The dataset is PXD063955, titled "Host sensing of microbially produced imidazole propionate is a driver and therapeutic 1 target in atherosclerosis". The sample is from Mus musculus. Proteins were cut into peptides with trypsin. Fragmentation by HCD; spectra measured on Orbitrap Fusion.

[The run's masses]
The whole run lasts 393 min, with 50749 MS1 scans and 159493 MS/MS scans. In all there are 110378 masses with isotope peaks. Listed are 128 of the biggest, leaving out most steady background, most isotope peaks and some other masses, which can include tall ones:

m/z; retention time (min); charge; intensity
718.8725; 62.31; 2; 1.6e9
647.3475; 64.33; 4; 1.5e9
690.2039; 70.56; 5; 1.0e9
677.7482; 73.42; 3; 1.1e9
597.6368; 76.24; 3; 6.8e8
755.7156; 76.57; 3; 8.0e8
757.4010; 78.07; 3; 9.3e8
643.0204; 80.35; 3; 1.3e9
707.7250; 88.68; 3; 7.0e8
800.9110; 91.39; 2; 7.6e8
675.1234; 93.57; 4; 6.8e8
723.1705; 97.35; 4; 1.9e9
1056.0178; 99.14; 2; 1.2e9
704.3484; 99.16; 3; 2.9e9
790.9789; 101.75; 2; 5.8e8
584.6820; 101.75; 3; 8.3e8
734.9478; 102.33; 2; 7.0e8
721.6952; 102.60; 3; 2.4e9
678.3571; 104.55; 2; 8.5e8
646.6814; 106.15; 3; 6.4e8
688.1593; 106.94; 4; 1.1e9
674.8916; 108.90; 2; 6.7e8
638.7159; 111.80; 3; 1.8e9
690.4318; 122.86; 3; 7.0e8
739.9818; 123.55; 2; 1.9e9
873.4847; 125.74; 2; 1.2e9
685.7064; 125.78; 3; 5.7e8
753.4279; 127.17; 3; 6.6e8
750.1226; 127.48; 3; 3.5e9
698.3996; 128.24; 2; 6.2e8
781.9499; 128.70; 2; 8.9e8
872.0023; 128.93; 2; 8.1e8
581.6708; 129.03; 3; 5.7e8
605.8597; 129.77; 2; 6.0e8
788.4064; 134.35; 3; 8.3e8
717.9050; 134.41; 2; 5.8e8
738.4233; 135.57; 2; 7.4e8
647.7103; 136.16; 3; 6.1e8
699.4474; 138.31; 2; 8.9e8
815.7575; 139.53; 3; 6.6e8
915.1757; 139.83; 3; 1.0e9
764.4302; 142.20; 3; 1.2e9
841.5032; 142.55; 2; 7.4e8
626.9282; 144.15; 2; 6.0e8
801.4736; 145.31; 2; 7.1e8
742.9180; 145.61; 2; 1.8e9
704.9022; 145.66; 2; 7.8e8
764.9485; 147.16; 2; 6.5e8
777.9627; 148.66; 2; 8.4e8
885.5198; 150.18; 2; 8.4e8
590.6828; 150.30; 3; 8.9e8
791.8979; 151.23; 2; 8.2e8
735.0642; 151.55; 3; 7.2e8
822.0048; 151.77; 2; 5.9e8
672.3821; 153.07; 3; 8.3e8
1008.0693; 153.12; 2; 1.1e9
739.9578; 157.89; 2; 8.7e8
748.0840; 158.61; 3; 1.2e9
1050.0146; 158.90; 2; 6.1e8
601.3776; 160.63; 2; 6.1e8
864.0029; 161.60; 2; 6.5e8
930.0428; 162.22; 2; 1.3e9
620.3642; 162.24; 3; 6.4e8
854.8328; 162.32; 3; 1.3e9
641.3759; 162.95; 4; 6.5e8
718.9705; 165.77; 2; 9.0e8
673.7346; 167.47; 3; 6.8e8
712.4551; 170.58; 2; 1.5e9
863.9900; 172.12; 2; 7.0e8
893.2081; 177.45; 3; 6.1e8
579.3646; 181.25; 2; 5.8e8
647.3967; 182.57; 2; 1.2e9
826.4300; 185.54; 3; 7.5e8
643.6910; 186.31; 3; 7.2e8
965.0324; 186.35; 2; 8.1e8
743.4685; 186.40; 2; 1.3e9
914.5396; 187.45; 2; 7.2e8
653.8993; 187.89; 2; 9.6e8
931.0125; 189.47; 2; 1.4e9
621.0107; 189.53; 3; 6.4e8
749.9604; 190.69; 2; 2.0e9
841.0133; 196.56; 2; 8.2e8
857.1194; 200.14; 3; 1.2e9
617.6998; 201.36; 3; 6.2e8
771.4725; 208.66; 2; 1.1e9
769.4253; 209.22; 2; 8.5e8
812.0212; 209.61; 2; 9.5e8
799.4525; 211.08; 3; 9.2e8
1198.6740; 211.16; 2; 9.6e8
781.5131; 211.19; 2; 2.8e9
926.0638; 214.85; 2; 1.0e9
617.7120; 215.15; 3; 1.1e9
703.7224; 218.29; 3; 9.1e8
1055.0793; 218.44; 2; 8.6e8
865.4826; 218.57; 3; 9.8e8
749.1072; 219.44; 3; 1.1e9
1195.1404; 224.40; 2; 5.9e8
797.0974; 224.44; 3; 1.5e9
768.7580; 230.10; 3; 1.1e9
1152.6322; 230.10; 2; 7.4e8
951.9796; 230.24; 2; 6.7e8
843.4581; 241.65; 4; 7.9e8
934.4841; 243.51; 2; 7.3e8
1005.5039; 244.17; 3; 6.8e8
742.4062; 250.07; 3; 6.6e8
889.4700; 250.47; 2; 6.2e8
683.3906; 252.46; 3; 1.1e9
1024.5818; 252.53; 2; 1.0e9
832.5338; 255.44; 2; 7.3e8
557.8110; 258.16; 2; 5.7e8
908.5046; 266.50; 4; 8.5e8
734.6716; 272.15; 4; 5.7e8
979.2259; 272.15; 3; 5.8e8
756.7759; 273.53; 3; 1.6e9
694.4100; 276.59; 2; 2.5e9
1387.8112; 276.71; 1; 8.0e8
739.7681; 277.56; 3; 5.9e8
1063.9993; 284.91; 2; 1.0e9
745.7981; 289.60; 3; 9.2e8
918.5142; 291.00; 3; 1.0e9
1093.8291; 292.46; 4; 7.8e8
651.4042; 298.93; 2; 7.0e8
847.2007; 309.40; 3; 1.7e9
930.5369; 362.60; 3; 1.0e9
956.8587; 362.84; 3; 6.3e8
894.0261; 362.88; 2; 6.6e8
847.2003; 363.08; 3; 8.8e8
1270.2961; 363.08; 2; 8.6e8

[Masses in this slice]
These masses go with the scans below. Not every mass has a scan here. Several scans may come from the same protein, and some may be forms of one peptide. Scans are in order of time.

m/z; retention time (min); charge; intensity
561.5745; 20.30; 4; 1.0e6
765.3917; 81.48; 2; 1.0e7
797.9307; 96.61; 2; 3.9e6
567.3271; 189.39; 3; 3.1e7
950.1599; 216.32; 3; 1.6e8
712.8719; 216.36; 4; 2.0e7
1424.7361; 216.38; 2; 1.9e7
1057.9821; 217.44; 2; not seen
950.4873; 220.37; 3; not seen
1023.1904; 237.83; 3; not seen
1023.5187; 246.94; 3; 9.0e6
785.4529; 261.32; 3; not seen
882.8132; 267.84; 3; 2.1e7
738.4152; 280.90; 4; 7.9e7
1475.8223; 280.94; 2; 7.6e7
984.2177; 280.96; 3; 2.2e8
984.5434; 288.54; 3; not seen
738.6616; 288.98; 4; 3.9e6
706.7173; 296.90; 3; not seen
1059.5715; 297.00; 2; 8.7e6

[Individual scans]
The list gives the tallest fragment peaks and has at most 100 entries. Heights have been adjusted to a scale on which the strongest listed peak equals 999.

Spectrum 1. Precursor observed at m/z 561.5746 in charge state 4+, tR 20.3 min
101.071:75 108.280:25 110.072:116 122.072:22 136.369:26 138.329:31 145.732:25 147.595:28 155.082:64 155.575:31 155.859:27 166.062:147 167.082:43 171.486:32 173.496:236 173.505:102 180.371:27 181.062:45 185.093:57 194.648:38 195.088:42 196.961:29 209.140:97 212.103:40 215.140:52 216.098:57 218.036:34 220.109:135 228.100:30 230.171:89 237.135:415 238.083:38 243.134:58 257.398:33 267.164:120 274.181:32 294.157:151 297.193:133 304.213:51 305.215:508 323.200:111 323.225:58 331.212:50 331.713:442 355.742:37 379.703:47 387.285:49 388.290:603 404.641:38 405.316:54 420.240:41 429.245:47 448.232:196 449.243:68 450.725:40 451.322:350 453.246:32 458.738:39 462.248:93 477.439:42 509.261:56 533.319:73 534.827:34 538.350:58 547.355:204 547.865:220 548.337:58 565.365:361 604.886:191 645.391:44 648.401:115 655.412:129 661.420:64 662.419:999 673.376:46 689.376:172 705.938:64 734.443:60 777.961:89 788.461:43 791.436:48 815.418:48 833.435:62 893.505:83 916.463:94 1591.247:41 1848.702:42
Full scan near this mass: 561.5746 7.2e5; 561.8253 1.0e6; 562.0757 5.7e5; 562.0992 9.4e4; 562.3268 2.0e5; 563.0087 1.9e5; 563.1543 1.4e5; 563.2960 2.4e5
Best match: VHGPGIQSGTTNK(+304.21)PNK(+304.21), near certain
Source protein: Filamin-A (Flna, Q8BTM8)
Matched peaks:
imm. Q 101.07
imm. H 110.07
GP internal 155.08
HG internal 195.09
a2 209.14
PN internal 212.10
QS internal 216.10
b2 237.14
b3 294.16
intact tag 305.22
y3-NH3^2 323.20
y3^2 331.71
b8-H2O^2 379.70
a5 420.24
b5 448.23
y1 451.32
b10-H2O^2 458.74
b11-H2O^2 509.26
y2-H2O 547.36
y4^2 547.87
y2-NH3 548.34
y2 565.37
y5^2 604.89
y3-NH3 645.39
TNK(+304.21) internal 648.40
y6^2 655.41
y3 662.42
b7 689.38
y7^2 705.94
y8^2 734.44
y9^2 777.96
b13^2 791.44
b9-H2O 815.42
b9 833.44
b10-H2O 916.46

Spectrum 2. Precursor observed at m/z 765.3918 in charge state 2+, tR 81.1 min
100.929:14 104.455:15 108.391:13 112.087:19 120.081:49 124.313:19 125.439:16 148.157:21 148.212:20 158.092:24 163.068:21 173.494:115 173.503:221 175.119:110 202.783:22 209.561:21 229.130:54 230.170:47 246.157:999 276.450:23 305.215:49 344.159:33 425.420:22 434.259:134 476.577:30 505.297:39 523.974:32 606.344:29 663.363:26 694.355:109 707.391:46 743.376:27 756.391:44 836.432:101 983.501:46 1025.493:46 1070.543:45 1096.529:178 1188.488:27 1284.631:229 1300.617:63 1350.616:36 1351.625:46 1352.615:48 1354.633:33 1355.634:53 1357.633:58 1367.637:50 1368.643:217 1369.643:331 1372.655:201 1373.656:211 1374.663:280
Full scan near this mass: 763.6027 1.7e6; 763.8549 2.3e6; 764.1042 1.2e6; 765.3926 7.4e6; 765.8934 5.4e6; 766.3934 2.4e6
Best match: (+304.21)-EATTEFSVDAR, near certain
Source protein: Filamin-A (Flna, Q8BTM8)
Matched peaks:
imm. R-NH3 112.09
imm. F 120.08
y1-NH3 158.09
y1 175.12
y2-NH3 229.13
y2 246.16
intact tag 305.22
y3-NH3 344.16
b1 434.26
b2 505.30
b3 606.34
y6 694.36
b4 707.39
p-H2O^2 756.39
b5 836.43
b6 983.50
y9 1025.49
b7 1070.54
y10 1096.53
b9 1284.63

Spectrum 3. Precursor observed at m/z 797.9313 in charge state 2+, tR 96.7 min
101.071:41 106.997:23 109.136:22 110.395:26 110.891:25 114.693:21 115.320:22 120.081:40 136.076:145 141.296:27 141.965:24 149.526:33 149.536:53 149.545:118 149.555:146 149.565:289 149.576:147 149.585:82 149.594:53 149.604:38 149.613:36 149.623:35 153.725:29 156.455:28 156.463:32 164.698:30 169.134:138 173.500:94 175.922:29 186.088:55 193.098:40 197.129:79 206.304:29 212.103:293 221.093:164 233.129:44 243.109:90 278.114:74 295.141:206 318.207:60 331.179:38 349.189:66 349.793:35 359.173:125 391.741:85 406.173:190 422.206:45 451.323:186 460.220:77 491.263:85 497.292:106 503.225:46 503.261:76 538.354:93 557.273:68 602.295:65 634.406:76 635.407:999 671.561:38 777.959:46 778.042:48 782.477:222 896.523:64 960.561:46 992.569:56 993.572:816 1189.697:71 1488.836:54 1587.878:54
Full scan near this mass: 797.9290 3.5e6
Best match: YGGQPVPNFPSK(+304.21), near certain
Source protein: Filamin-A (Flna, Q8BTM8)
Matched peaks:
imm. Q 101.07
imm. F 120.08
imm. Y 136.08
PV-CO internal 169.13
GQ internal 186.09
a2 193.10
PV internal 197.13
PN internal 212.10
b2 221.09
GGQ internal 243.11
b3 278.11
PNF internal 359.17
b4 406.17
y1 451.32
y6^2 497.29
b5 503.23
y2 538.35
b6 602.30
y3 635.41
y4 782.48
y5 896.52
y6 993.57
y8 1189.70

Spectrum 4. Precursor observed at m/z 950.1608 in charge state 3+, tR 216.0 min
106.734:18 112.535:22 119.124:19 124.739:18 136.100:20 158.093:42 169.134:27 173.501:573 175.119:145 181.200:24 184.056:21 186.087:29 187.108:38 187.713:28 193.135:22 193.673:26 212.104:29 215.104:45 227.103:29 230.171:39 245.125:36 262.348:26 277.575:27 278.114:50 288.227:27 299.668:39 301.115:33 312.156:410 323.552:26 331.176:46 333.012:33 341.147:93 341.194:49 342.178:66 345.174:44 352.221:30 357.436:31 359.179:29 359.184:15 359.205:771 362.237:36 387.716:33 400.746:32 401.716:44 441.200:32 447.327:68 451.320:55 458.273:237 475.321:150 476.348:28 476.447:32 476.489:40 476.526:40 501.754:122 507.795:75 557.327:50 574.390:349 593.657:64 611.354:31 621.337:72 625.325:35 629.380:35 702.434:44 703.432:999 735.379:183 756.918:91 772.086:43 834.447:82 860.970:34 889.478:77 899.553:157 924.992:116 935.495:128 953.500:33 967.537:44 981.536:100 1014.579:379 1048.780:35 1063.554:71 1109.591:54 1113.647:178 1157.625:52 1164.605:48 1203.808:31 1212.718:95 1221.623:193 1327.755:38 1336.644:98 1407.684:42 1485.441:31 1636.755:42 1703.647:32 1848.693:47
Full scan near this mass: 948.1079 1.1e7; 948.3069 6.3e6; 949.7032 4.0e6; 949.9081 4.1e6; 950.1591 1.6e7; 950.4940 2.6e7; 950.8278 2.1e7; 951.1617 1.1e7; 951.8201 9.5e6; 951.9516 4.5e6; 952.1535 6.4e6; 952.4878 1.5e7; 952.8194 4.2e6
Best match: (+304.21)-GLVEPVDVVDNADGTQTVNYVPSR, near certain
Source protein: Filamin-A (Flna, Q8BTM8)
Matched peaks:
y1-NH3 158.09
y1 175.12
NA internal 186.09
VD-CO internal 187.11
VD internal 215.10
EP internal 227.10
y2-NH3 245.13
NY internal 278.11
DNA internal 301.12
PVD internal 312.16
y3-H2O 341.19
y3-NH3 342.18
y3 359.21
b1 362.24
EPVD internal 441.20
a2 447.33
y4 458.27
b2 475.32
b3 574.39
y5 621.34
b4 703.43
y6 735.38
y7 834.45
b6 899.55
y8 935.50
b7 1014.58
y9 1063.55
b8 1113.65
y10 1164.61
b9 1212.72
y11 1221.62
b10 1327.76
y12 1336.64
y13 1407.68
y15 1636.76

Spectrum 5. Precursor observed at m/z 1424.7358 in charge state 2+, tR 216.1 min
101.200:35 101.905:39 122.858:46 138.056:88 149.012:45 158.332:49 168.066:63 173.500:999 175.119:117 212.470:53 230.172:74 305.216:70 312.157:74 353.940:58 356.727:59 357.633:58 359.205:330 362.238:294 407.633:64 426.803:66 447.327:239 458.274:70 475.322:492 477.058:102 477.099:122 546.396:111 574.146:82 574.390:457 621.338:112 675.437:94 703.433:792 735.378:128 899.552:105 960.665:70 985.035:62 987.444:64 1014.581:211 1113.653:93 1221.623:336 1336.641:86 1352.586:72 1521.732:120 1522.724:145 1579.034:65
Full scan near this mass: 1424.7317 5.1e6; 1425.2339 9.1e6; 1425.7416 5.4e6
The same neutral mass as scan 4, in a different charge state and at about the same time. The peaks in common include that scan's b8, y1, y3, y4, y5, y6, y11 and y12.
Best match: (+304.21)-GLVEPVDVVDNADGTQTVNYVPSR, near certain
Source protein: Filamin-A (Flna, Q8BTM8)
Matched peaks:
y1 175.12
intact tag 305.22
PVD internal 312.16
y3 359.21
b1 362.24
a2 447.33
y4 458.27
b2 475.32
a3 546.40
b3 574.39
y5 621.34
a4 675.44
b4 703.43
y6 735.38
b6 899.55
b7 1014.58
b8 1113.65
y11 1221.62
y12 1336.64
y14 1521.73
y14 isotope 1522.72

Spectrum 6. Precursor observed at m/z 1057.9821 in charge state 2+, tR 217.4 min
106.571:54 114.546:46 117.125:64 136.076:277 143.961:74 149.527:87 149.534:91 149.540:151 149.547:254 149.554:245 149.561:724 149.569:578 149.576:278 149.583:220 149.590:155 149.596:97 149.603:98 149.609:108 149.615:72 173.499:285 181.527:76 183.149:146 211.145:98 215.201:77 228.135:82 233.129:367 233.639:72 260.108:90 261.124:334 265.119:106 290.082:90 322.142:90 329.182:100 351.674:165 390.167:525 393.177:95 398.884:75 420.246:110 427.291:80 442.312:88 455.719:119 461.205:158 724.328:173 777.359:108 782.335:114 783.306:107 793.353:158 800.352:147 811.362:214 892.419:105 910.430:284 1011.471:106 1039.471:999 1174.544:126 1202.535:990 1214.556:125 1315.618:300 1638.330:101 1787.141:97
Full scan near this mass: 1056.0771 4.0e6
Best match: (+304.21)-DGSC(+57.02)SVEYIPYEAGTY, very likely
Source protein: Filamin-A (Flna, Q8BTM8)
Matched peaks:
imm. Y 136.08
y2-H2O 265.12
y3-H2O 322.14
PYE internal 390.17
y4-H2O 393.18
b1 420.25
PYEA internal 461.21
b4 724.33
y7-H2O 782.34
b5-H2O 793.35
y7 800.35
b5 811.36
b6-H2O 892.42
b6 910.43
a7 1011.47
b7 1039.47
a8 1174.54
b8 1202.54
b9 1315.62

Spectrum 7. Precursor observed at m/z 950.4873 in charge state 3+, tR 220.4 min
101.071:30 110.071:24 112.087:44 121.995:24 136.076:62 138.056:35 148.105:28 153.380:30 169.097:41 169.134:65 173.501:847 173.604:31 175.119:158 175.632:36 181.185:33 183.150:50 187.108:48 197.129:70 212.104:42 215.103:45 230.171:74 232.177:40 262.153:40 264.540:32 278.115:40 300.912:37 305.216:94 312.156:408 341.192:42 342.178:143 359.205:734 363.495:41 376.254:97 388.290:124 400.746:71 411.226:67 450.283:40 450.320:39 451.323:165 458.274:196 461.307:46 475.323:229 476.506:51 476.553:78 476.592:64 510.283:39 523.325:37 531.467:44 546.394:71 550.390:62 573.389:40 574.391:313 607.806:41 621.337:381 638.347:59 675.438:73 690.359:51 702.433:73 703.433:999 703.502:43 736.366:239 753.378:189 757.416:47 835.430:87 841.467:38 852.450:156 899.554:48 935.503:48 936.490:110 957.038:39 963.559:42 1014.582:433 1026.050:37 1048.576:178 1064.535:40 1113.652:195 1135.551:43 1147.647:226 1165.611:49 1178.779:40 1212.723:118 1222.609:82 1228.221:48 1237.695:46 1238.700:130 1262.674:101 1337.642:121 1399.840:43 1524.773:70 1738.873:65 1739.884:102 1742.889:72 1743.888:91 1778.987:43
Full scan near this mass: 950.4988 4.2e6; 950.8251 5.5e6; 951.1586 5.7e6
Compared with scan 4, this peptide measures about 0.98 Da heavier. Shared peaks include that scan's b6, b7, b8, b9, y1, y3, y4 and y5. Moved by the same mass: that scan's y6 to 736.37, y7 to 835.43, y8 to 936.49, y9 to 1064.54, y11 to 1222.61.
Best match: (+304.21)-GLVEPVDVVDNADGTQTVN(+0.98)YVPSR, near certain
Source protein: Filamin-A (Flna, Q8BTM8)
Matched peaks:
imm. Q 101.07
imm. R-NH3 112.09
imm. Y 136.08
PV-CO internal 169.13
y1 175.12
VD-CO internal 187.11
PV internal 197.13
VD internal 215.10
y2 262.15
intact tag 305.22
PVD internal 312.16
y3-H2O 341.19
y3-NH3 342.18
y3 359.21
PVDV internal 411.23
y4 458.27
b2 475.32
a3 546.39
b3 574.39
y5 621.34
a4 675.44
b4 703.43
y6 736.37
y7 835.43
b6 899.55
y8 936.49
b7 1014.58
y9 1064.54
b8 1113.65
b9 1212.72
y11 1222.61
y12 1337.64

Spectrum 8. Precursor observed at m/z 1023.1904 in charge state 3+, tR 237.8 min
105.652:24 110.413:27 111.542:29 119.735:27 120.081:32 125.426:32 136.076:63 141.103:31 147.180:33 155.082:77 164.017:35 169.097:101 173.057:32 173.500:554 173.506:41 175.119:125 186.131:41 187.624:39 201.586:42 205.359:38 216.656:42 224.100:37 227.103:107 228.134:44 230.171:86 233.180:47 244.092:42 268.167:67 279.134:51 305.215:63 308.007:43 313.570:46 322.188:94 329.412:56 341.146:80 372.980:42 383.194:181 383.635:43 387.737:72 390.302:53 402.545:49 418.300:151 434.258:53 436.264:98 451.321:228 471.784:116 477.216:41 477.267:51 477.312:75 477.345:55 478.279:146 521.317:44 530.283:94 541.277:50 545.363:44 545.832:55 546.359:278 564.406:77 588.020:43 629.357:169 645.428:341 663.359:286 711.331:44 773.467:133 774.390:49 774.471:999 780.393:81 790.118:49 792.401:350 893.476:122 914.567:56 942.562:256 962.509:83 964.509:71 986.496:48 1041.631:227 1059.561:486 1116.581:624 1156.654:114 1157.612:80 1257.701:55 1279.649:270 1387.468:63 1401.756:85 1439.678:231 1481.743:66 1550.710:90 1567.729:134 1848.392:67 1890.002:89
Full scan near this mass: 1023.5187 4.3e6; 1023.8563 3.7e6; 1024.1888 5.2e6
Best match: (+304.21)-LQVEPAVDTSGVQC(+57.02)YGPGIEGQGVFR, near certain
Source protein: Filamin-A (Flna, Q8BTM8)
Matched peaks:
imm. F 120.08
imm. Y 136.08
PA-CO internal 141.10
GP internal 155.08
PA internal 169.10
y1 175.12
EP internal 227.10
QV internal 228.13
PAV internal 268.17
intact tag 305.22
y2 322.19
PAVD internal 383.19
a1 390.30
b1 418.30
y4 478.28
y10^2 530.28
b2 546.36
b3 645.43
y6 663.36
y13-H2O^2 711.33
y7-H2O 774.39
b4 774.47
y7 792.40
a6 914.57
b6 942.56
y9 962.51
b7 1041.63
y10 1059.56
y11 1116.58
b8 1156.65
b9 1257.70
y12 1279.65
b11 1401.76
y13 1439.68
y14-NH3 1550.71
y14 1567.73

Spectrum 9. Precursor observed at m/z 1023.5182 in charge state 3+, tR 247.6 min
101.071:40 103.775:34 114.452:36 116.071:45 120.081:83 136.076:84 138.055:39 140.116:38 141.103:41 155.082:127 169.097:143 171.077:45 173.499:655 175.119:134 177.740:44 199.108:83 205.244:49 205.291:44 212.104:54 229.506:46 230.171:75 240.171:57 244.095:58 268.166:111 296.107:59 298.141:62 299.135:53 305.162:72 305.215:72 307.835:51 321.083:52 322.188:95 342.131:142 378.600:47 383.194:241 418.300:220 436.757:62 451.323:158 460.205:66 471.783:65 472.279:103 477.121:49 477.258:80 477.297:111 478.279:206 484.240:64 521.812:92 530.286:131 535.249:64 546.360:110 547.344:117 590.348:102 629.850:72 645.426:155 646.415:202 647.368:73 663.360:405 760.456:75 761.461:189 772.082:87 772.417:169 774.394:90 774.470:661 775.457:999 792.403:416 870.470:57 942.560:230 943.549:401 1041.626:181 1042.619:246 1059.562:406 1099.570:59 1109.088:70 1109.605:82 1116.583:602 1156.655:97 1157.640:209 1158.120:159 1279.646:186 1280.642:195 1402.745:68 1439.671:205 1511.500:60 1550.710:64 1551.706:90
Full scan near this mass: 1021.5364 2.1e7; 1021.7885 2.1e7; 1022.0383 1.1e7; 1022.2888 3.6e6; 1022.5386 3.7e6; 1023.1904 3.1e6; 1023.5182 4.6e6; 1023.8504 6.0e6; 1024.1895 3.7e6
Relative to scan 8, the neutral mass is about 0.98 Da heavier. The peaks in common include scan 8's y4, y6, y7, y10, y10^2, y11, y12 and y13. Moved by the same mass: that scan's b2 to 547.34, b3 to 646.42, b4 to 775.46, b6 to 943.55, b7 to 1042.62.
Best match: (+304.21)-LQ(+0.98)VEPAVDTSGVQC(+57.02)YGPGIEGQGVFR, very likely
Source protein: Filamin-A (Flna, Q8BTM8)
Matched peaks:
imm. Q 101.07
imm. F 120.08
imm. Y 136.08
PA-CO internal 141.10
GP internal 155.08
PA internal 169.10
y1 175.12
GPG internal 212.10
PAV internal 268.17
EPA internal 298.14
y2-NH3 305.16
intact tag 305.22
y2 322.19
PAVD internal 383.19
b1 418.30
y4 478.28
PAVDT internal 484.24
y10^2 530.29
b2 547.34
b3 646.42
y6 663.36
y7-H2O 774.39
b4 775.46
y7 792.40
b6 943.55
b7 1042.62
y10 1059.56
y11 1116.58
b8 1157.64
y12 1279.65
y12 isotope 1280.64
b11 1402.75
y13 1439.67
y14-NH3 1550.71
y14-NH3 isotope 1551.71

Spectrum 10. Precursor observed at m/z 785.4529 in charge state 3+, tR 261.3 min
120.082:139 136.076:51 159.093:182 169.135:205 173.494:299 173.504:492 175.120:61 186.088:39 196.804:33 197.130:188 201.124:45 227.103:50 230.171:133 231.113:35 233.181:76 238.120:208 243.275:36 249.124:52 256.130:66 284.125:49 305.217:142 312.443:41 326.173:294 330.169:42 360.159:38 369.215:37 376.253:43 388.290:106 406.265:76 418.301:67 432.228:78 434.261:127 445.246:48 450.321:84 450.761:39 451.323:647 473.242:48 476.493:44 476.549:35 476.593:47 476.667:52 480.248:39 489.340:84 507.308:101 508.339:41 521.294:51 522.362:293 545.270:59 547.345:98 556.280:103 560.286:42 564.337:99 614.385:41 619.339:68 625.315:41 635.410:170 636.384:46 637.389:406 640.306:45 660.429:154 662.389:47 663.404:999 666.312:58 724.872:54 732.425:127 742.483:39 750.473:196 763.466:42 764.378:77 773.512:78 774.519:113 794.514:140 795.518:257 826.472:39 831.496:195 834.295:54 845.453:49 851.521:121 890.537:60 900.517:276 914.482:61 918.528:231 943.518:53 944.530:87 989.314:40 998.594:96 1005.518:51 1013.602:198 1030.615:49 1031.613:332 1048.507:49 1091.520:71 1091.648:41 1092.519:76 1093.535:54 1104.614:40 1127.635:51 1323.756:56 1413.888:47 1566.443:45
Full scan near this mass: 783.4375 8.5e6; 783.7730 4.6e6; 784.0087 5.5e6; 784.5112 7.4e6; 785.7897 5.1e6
Best match: (+304.21)-TTGVPASLPVEFTIDAK(+304.21), near certain
Source protein: Filamin-A (Flna, Q8BTM8)
Matched peaks:
imm. F 120.08
VP-CO internal 169.14
VP internal 197.13
SL internal 201.12
FT-H2O internal 231.11
PAS-H2O internal 238.12
FT internal 249.12
PAS internal 256.13
intact tag 305.22
PVE internal 326.17
TID internal 330.17
PASL internal 369.22
b1 406.27
y1 451.32
PVEF internal 473.24
b2 507.31
y2 522.36
b3 564.34
a4 635.41
y3 637.39
y9^2 662.39
b4 663.40
y4 750.47
b6 831.50
y5 851.52
a7 890.54
b7-H2O 900.52
b7 918.53
y6 998.59
b8-H2O 1013.60
b8 1031.61
y7 1127.64
y9 1323.76

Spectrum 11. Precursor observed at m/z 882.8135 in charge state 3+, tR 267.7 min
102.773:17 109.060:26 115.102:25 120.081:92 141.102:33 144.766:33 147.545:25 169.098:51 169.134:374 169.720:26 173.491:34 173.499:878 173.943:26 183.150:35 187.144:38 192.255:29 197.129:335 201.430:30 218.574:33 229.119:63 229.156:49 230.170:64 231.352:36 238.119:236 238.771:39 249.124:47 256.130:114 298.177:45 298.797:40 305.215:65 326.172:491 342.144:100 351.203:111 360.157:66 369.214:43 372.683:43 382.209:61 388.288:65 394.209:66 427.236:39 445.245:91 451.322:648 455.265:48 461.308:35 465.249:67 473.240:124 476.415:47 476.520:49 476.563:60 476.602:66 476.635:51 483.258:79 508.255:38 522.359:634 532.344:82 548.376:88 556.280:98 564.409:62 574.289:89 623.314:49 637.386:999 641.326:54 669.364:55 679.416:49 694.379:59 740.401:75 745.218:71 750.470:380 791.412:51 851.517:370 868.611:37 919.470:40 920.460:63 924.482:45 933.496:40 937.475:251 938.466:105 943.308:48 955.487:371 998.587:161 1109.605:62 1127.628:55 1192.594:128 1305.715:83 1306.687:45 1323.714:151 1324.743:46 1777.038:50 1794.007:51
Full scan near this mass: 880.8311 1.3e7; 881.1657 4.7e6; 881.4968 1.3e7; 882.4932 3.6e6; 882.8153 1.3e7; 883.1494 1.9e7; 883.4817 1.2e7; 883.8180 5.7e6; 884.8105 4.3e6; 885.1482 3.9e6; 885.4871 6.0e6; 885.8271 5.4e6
Compared with scan 10, this peptide measures about 292.08 Da heavier. The peaks in common include that scan's y1, y2, y3, y4, y5, y6 and y7. Shifted by that mass: that scan's b4 to 955.49 (b11 here).
Best match: ASGPGLNTTGVPASLPVEFTIDAK(+304.21), very likely
Source protein: Filamin-A (Flna, Q8BTM8)
Matched peaks:
imm. F 120.08
PA-CO internal 141.10
PA internal 169.10
VP-CO internal 169.13
VP internal 197.13
VE internal 229.12
PAS-H2O internal 238.12
FT internal 249.12
PAS internal 256.13
SLP internal 298.18
intact tag 305.22
PVE internal 326.17
PASL internal 369.21
PGLN internal 382.21
y1 451.32
a6 455.27
b6-H2O 465.25
PVEF internal 473.24
b6 483.26
y2 522.36
PVEFT internal 574.29
y3 637.39
y4 750.47
y5 851.52
b11-H2O 937.48
b11-NH3 938.47
b11 955.49
y6 998.59
y7 1127.63
b14-H2O 1192.59

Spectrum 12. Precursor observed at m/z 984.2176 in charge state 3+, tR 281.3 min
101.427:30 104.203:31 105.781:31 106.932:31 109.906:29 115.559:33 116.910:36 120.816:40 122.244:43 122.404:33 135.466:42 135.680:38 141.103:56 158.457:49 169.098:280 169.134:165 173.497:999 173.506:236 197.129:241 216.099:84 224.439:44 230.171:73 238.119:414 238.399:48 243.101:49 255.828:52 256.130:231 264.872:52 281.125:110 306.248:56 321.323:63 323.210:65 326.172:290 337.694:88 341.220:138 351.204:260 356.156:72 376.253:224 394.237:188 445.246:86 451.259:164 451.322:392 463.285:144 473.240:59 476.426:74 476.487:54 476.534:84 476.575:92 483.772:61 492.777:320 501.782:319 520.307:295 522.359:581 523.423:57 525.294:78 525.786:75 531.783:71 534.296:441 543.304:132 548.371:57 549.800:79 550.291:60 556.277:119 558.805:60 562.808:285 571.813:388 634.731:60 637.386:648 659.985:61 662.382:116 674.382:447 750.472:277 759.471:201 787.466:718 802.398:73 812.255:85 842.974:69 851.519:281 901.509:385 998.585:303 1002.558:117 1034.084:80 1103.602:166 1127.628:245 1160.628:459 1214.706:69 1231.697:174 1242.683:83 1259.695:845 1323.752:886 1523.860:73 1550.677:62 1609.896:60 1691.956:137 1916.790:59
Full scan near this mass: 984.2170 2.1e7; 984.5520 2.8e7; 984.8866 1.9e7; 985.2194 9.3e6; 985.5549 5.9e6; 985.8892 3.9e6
Compared with scan 11, the neutral mass is about 304.21 Da heavier. Recurring here: that scan's y1, y2, y3, y4, y5, y6 and y7. Shifted by that mass: scan 11's b6 to 787.47, b11 to 1259.70.
Best match: (+304.21)-ASGPGLNTTGVPASLPVEFTIDAK(+304.21), near certain
Source protein: Filamin-A (Flna, Q8BTM8)
Matched peaks:
PA-CO internal 141.10
PA internal 169.10
VP-CO internal 169.13
VP internal 197.13
NT internal 216.10
PAS-H2O internal 238.12
PAS internal 256.13
PVE internal 326.17
b1 376.25
y1 451.32
b2 463.29
PVEF internal 473.24
b3 520.31
y2 522.36
y3 637.39
y9^2 662.38
b5 674.38
y4 750.47
a6 759.47
b6 787.47
y5 851.52
b7 901.51
y6 998.59
b8 1002.56
b9 1103.60
y7 1127.63
b10 1160.63
a11 1231.70
b11 1259.70
y9 1323.75
y11 1523.86
b15-H2O 1609.90
y13 1691.96

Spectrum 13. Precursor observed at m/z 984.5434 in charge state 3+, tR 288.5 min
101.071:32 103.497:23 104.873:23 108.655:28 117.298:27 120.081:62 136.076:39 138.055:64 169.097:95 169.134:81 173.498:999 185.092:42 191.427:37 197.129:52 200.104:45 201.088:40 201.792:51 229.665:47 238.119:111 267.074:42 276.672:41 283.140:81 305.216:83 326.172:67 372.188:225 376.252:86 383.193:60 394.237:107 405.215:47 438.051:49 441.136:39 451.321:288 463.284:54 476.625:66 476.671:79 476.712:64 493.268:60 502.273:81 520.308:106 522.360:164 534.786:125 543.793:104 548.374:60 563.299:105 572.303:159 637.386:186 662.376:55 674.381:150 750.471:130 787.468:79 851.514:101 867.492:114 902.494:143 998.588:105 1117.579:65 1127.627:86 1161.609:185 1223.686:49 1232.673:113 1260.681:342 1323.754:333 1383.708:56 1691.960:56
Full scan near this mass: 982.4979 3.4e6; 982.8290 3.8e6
Compared with scan 12, this peptide measures about 0.98 Da heavier. Shared peaks include scan 12's y3, y4, y5, y6, y7, y9, y9^2 and y13. Shifted by that mass: scan 12's b7 to 902.49, b10 to 1161.61, b11 to 1260.68.
Best match: (+304.21)-ASGPGLN(+0.98)TTGVPASLPVEFTIDAK(+304.21), near certain
Source protein: Filamin-A (Flna, Q8BTM8)
Matched peaks:
imm. F 120.08
PA internal 169.10
VP-CO internal 169.13
VP internal 197.13
intact tag 305.22
PVE internal 326.17
b1 376.25
PGLN(+0.98) internal 383.19
y1 451.32
b2 463.28
b3 520.31
y2 522.36
y3 637.39
y9^2 662.38
b5 674.38
y4 750.47
b6 787.47
y5 851.51
b7 902.49
y6 998.59
y7 1127.63
b10 1161.61
b11 1260.68
y9 1323.75
y13 1691.96

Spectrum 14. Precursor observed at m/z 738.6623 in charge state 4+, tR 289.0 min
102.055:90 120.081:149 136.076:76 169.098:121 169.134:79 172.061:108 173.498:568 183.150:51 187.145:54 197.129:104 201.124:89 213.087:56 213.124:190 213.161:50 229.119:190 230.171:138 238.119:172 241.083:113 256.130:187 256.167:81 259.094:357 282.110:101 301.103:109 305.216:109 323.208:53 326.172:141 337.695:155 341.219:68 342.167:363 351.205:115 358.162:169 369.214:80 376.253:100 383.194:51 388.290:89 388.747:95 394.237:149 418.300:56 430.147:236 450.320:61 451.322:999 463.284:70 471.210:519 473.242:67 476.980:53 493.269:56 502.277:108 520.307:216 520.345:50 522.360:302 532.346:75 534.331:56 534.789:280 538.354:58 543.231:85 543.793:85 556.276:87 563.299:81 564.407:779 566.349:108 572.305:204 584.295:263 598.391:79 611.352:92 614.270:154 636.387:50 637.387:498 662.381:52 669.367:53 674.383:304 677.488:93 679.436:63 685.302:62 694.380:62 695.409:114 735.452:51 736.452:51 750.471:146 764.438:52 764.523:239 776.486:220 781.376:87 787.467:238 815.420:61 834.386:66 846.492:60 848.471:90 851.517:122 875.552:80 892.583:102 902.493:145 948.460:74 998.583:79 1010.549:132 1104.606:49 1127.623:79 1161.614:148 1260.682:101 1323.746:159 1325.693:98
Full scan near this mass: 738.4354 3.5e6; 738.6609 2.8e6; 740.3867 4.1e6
Same neutral mass as scan 13, in a different charge state and at about the same time. Recurring here: scan 13's y2, y3, y4, y5, y6, y7, y9 and y9^2.
Best match: (+304.21)-ASGPGLN(+0.98)TTGVPASLPVEFTIDAK(+304.21), near certain
Source protein: Filamin-A (Flna, Q8BTM8)
Matched peaks:
imm. E 102.06
imm. F 120.08
PAS-H2O internal 238.12
PAS internal 256.13
intact tag 305.22
PVE internal 326.17
PASL internal 369.21
b1 376.25
PGLN(+0.98) internal 383.19
y1 451.32
b2 463.28
PVEF internal 473.24
b3 520.31
y2 522.36
y3 637.39
y9^2 662.38
b5 674.38
y4 750.47
b6 787.47
y13^2 846.49
y5 851.52
b7 902.49
y6 998.58
y7 1127.62
b10 1161.61
b11 1260.68
y9 1323.75

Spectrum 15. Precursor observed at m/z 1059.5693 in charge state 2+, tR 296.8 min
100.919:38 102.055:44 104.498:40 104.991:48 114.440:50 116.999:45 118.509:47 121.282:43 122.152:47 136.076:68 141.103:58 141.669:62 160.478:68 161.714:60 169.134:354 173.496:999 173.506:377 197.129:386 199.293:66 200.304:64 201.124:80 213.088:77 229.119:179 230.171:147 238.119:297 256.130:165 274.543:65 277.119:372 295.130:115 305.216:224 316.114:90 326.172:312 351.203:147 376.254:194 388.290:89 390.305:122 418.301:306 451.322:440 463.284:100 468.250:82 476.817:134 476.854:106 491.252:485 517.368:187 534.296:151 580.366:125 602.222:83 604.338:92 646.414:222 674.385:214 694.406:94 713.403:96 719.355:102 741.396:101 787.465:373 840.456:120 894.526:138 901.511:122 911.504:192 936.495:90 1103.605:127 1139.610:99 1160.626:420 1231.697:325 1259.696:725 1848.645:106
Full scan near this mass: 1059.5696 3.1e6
Against scan 12, the neutral mass is about 832.51 Da lighter. Shared peaks include scan 12's b1, b2, b5, b6, b7, b9, b10 and b11. Shifted by that mass: scan 12's y7 to 295.13 (y2 here), y9 to 491.25 (y4 here).
Best match: (+304.21)-ASGPGLNTTGVPASLPVEF, near certain
Source protein: Filamin-A (Flna, Q8BTM8)
Matched peaks:
imm. E 102.06
PAS-H2O internal 238.12
PAS internal 256.13
y2-H2O 277.12
y2 295.13
intact tag 305.22
PVE internal 326.17
b1 376.25
b2 463.28
y4 491.25
y5 604.34
b5 674.39
b6 787.47
b7 901.51
b9 1103.61
b10 1160.63
a11 1231.70
b11 1259.70

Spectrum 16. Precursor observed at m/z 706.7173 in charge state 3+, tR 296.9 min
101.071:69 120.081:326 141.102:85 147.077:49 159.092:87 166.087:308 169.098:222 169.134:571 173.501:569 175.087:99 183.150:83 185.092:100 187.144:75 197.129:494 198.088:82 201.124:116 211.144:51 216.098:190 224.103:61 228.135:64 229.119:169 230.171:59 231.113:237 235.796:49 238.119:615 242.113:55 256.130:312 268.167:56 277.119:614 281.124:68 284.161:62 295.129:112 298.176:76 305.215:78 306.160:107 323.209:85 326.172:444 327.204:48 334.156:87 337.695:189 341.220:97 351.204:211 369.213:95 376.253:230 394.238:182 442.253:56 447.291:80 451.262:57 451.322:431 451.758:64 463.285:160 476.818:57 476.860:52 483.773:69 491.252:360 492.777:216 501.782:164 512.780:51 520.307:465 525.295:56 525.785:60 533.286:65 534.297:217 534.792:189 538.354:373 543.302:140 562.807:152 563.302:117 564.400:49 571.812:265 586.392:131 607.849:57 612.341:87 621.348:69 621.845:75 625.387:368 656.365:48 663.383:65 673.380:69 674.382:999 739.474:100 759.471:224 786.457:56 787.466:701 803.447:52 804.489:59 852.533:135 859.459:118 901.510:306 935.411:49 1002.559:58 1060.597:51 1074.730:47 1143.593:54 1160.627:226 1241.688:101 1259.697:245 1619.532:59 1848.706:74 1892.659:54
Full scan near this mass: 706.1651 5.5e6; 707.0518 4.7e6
The same neutral mass as scan 15, in a different charge state and at about the same time. Recurring here: scan 15's b2, b5, b6, b7, b10, b11, y2 and y4.
Best match: (+304.21)-ASGPGLNTTGVPASLPVEF, near certain
Source protein: Filamin-A (Flna, Q8BTM8)
Matched peaks:
imm. F 120.08
y1 166.09
SGP-H2O internal 224.10
PAS-H2O internal 238.12
SGP internal 242.11
PAS internal 256.13
PGL internal 268.17
y2-H2O 277.12
y2 295.13
SLP internal 298.18
intact tag 305.22
PVE internal 326.17
PASL internal 369.21
b1 376.25
b2 463.29
y4 491.25
b3 520.31
b5-H2O 656.37
b5 674.38
a6 759.47
b6 787.47
y8 859.46
b7 901.51
b8 1002.56
b10-NH3 1143.59
b10 1160.63
b11-H2O 1241.69
b11 1259.70

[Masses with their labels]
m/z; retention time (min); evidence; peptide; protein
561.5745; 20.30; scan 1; VHGPGIQSGTTNK(+304.21)PNK(+304.21); Flna
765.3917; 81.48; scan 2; (+304.21)-EATTEFSVDAR; Flna
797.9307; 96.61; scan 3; YGGQPVPNFPSK(+304.21); Flna
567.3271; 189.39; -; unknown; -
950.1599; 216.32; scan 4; (+304.21)-GLVEPVDVVDNADGTQTVNYVPSR; Flna
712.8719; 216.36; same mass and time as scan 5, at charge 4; (+304.21)-GLVEPVDVVDNADGTQTVNYVPSR; Flna
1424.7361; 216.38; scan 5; (+304.21)-GLVEPVDVVDNADGTQTVNYVPSR; Flna
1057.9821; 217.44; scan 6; (+304.21)-DGSC(+57.02)SVEYIPYEAGTY; Flna
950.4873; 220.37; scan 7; (+304.21)-GLVEPVDVVDNADGTQTVN(+0.98)YVPSR; Flna
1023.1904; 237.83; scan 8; (+304.21)-LQVEPAVDTSGVQC(+57.02)YGPGIEGQGVFR; Flna
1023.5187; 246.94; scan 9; (+304.21)-LQ(+0.98)VEPAVDTSGVQC(+57.02)YGPGIEGQGVFR; Flna
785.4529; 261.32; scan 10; (+304.21)-TTGVPASLPVEFTIDAK(+304.21); Flna
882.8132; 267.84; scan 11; ASGPGLNTTGVPASLPVEFTIDAK(+304.21); Flna
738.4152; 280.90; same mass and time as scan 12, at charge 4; (+304.21)-ASGPGLNTTGVPASLPVEFTIDAK(+304.21); Flna
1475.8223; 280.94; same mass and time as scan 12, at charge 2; (+304.21)-ASGPGLNTTGVPASLPVEFTIDAK(+304.21); Flna
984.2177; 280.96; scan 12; (+304.21)-ASGPGLNTTGVPASLPVEFTIDAK(+304.21); Flna
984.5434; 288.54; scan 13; (+304.21)-ASGPGLN(+0.98)TTGVPASLPVEFTIDAK(+304.21); Flna
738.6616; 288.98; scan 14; (+304.21)-ASGPGLN(+0.98)TTGVPASLPVEFTIDAK(+304.21); Flna
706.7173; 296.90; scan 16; (+304.21)-ASGPGLNTTGVPASLPVEF; Flna
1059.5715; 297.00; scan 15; (+304.21)-ASGPGLNTTGVPASLPVEF; Flna

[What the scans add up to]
- Scans 1, 2, 3, 4, 5, 6, 7, 8, 9, 10, 11, 12, 13, 14, 15 and 16: 9 peptides of Filamin-A (Flna, Q8BTM8). These scans cover residues 1235-1283, 1360-1375, 1407-1422, 1492-1515 and 1550-1573 of its 2647 residues.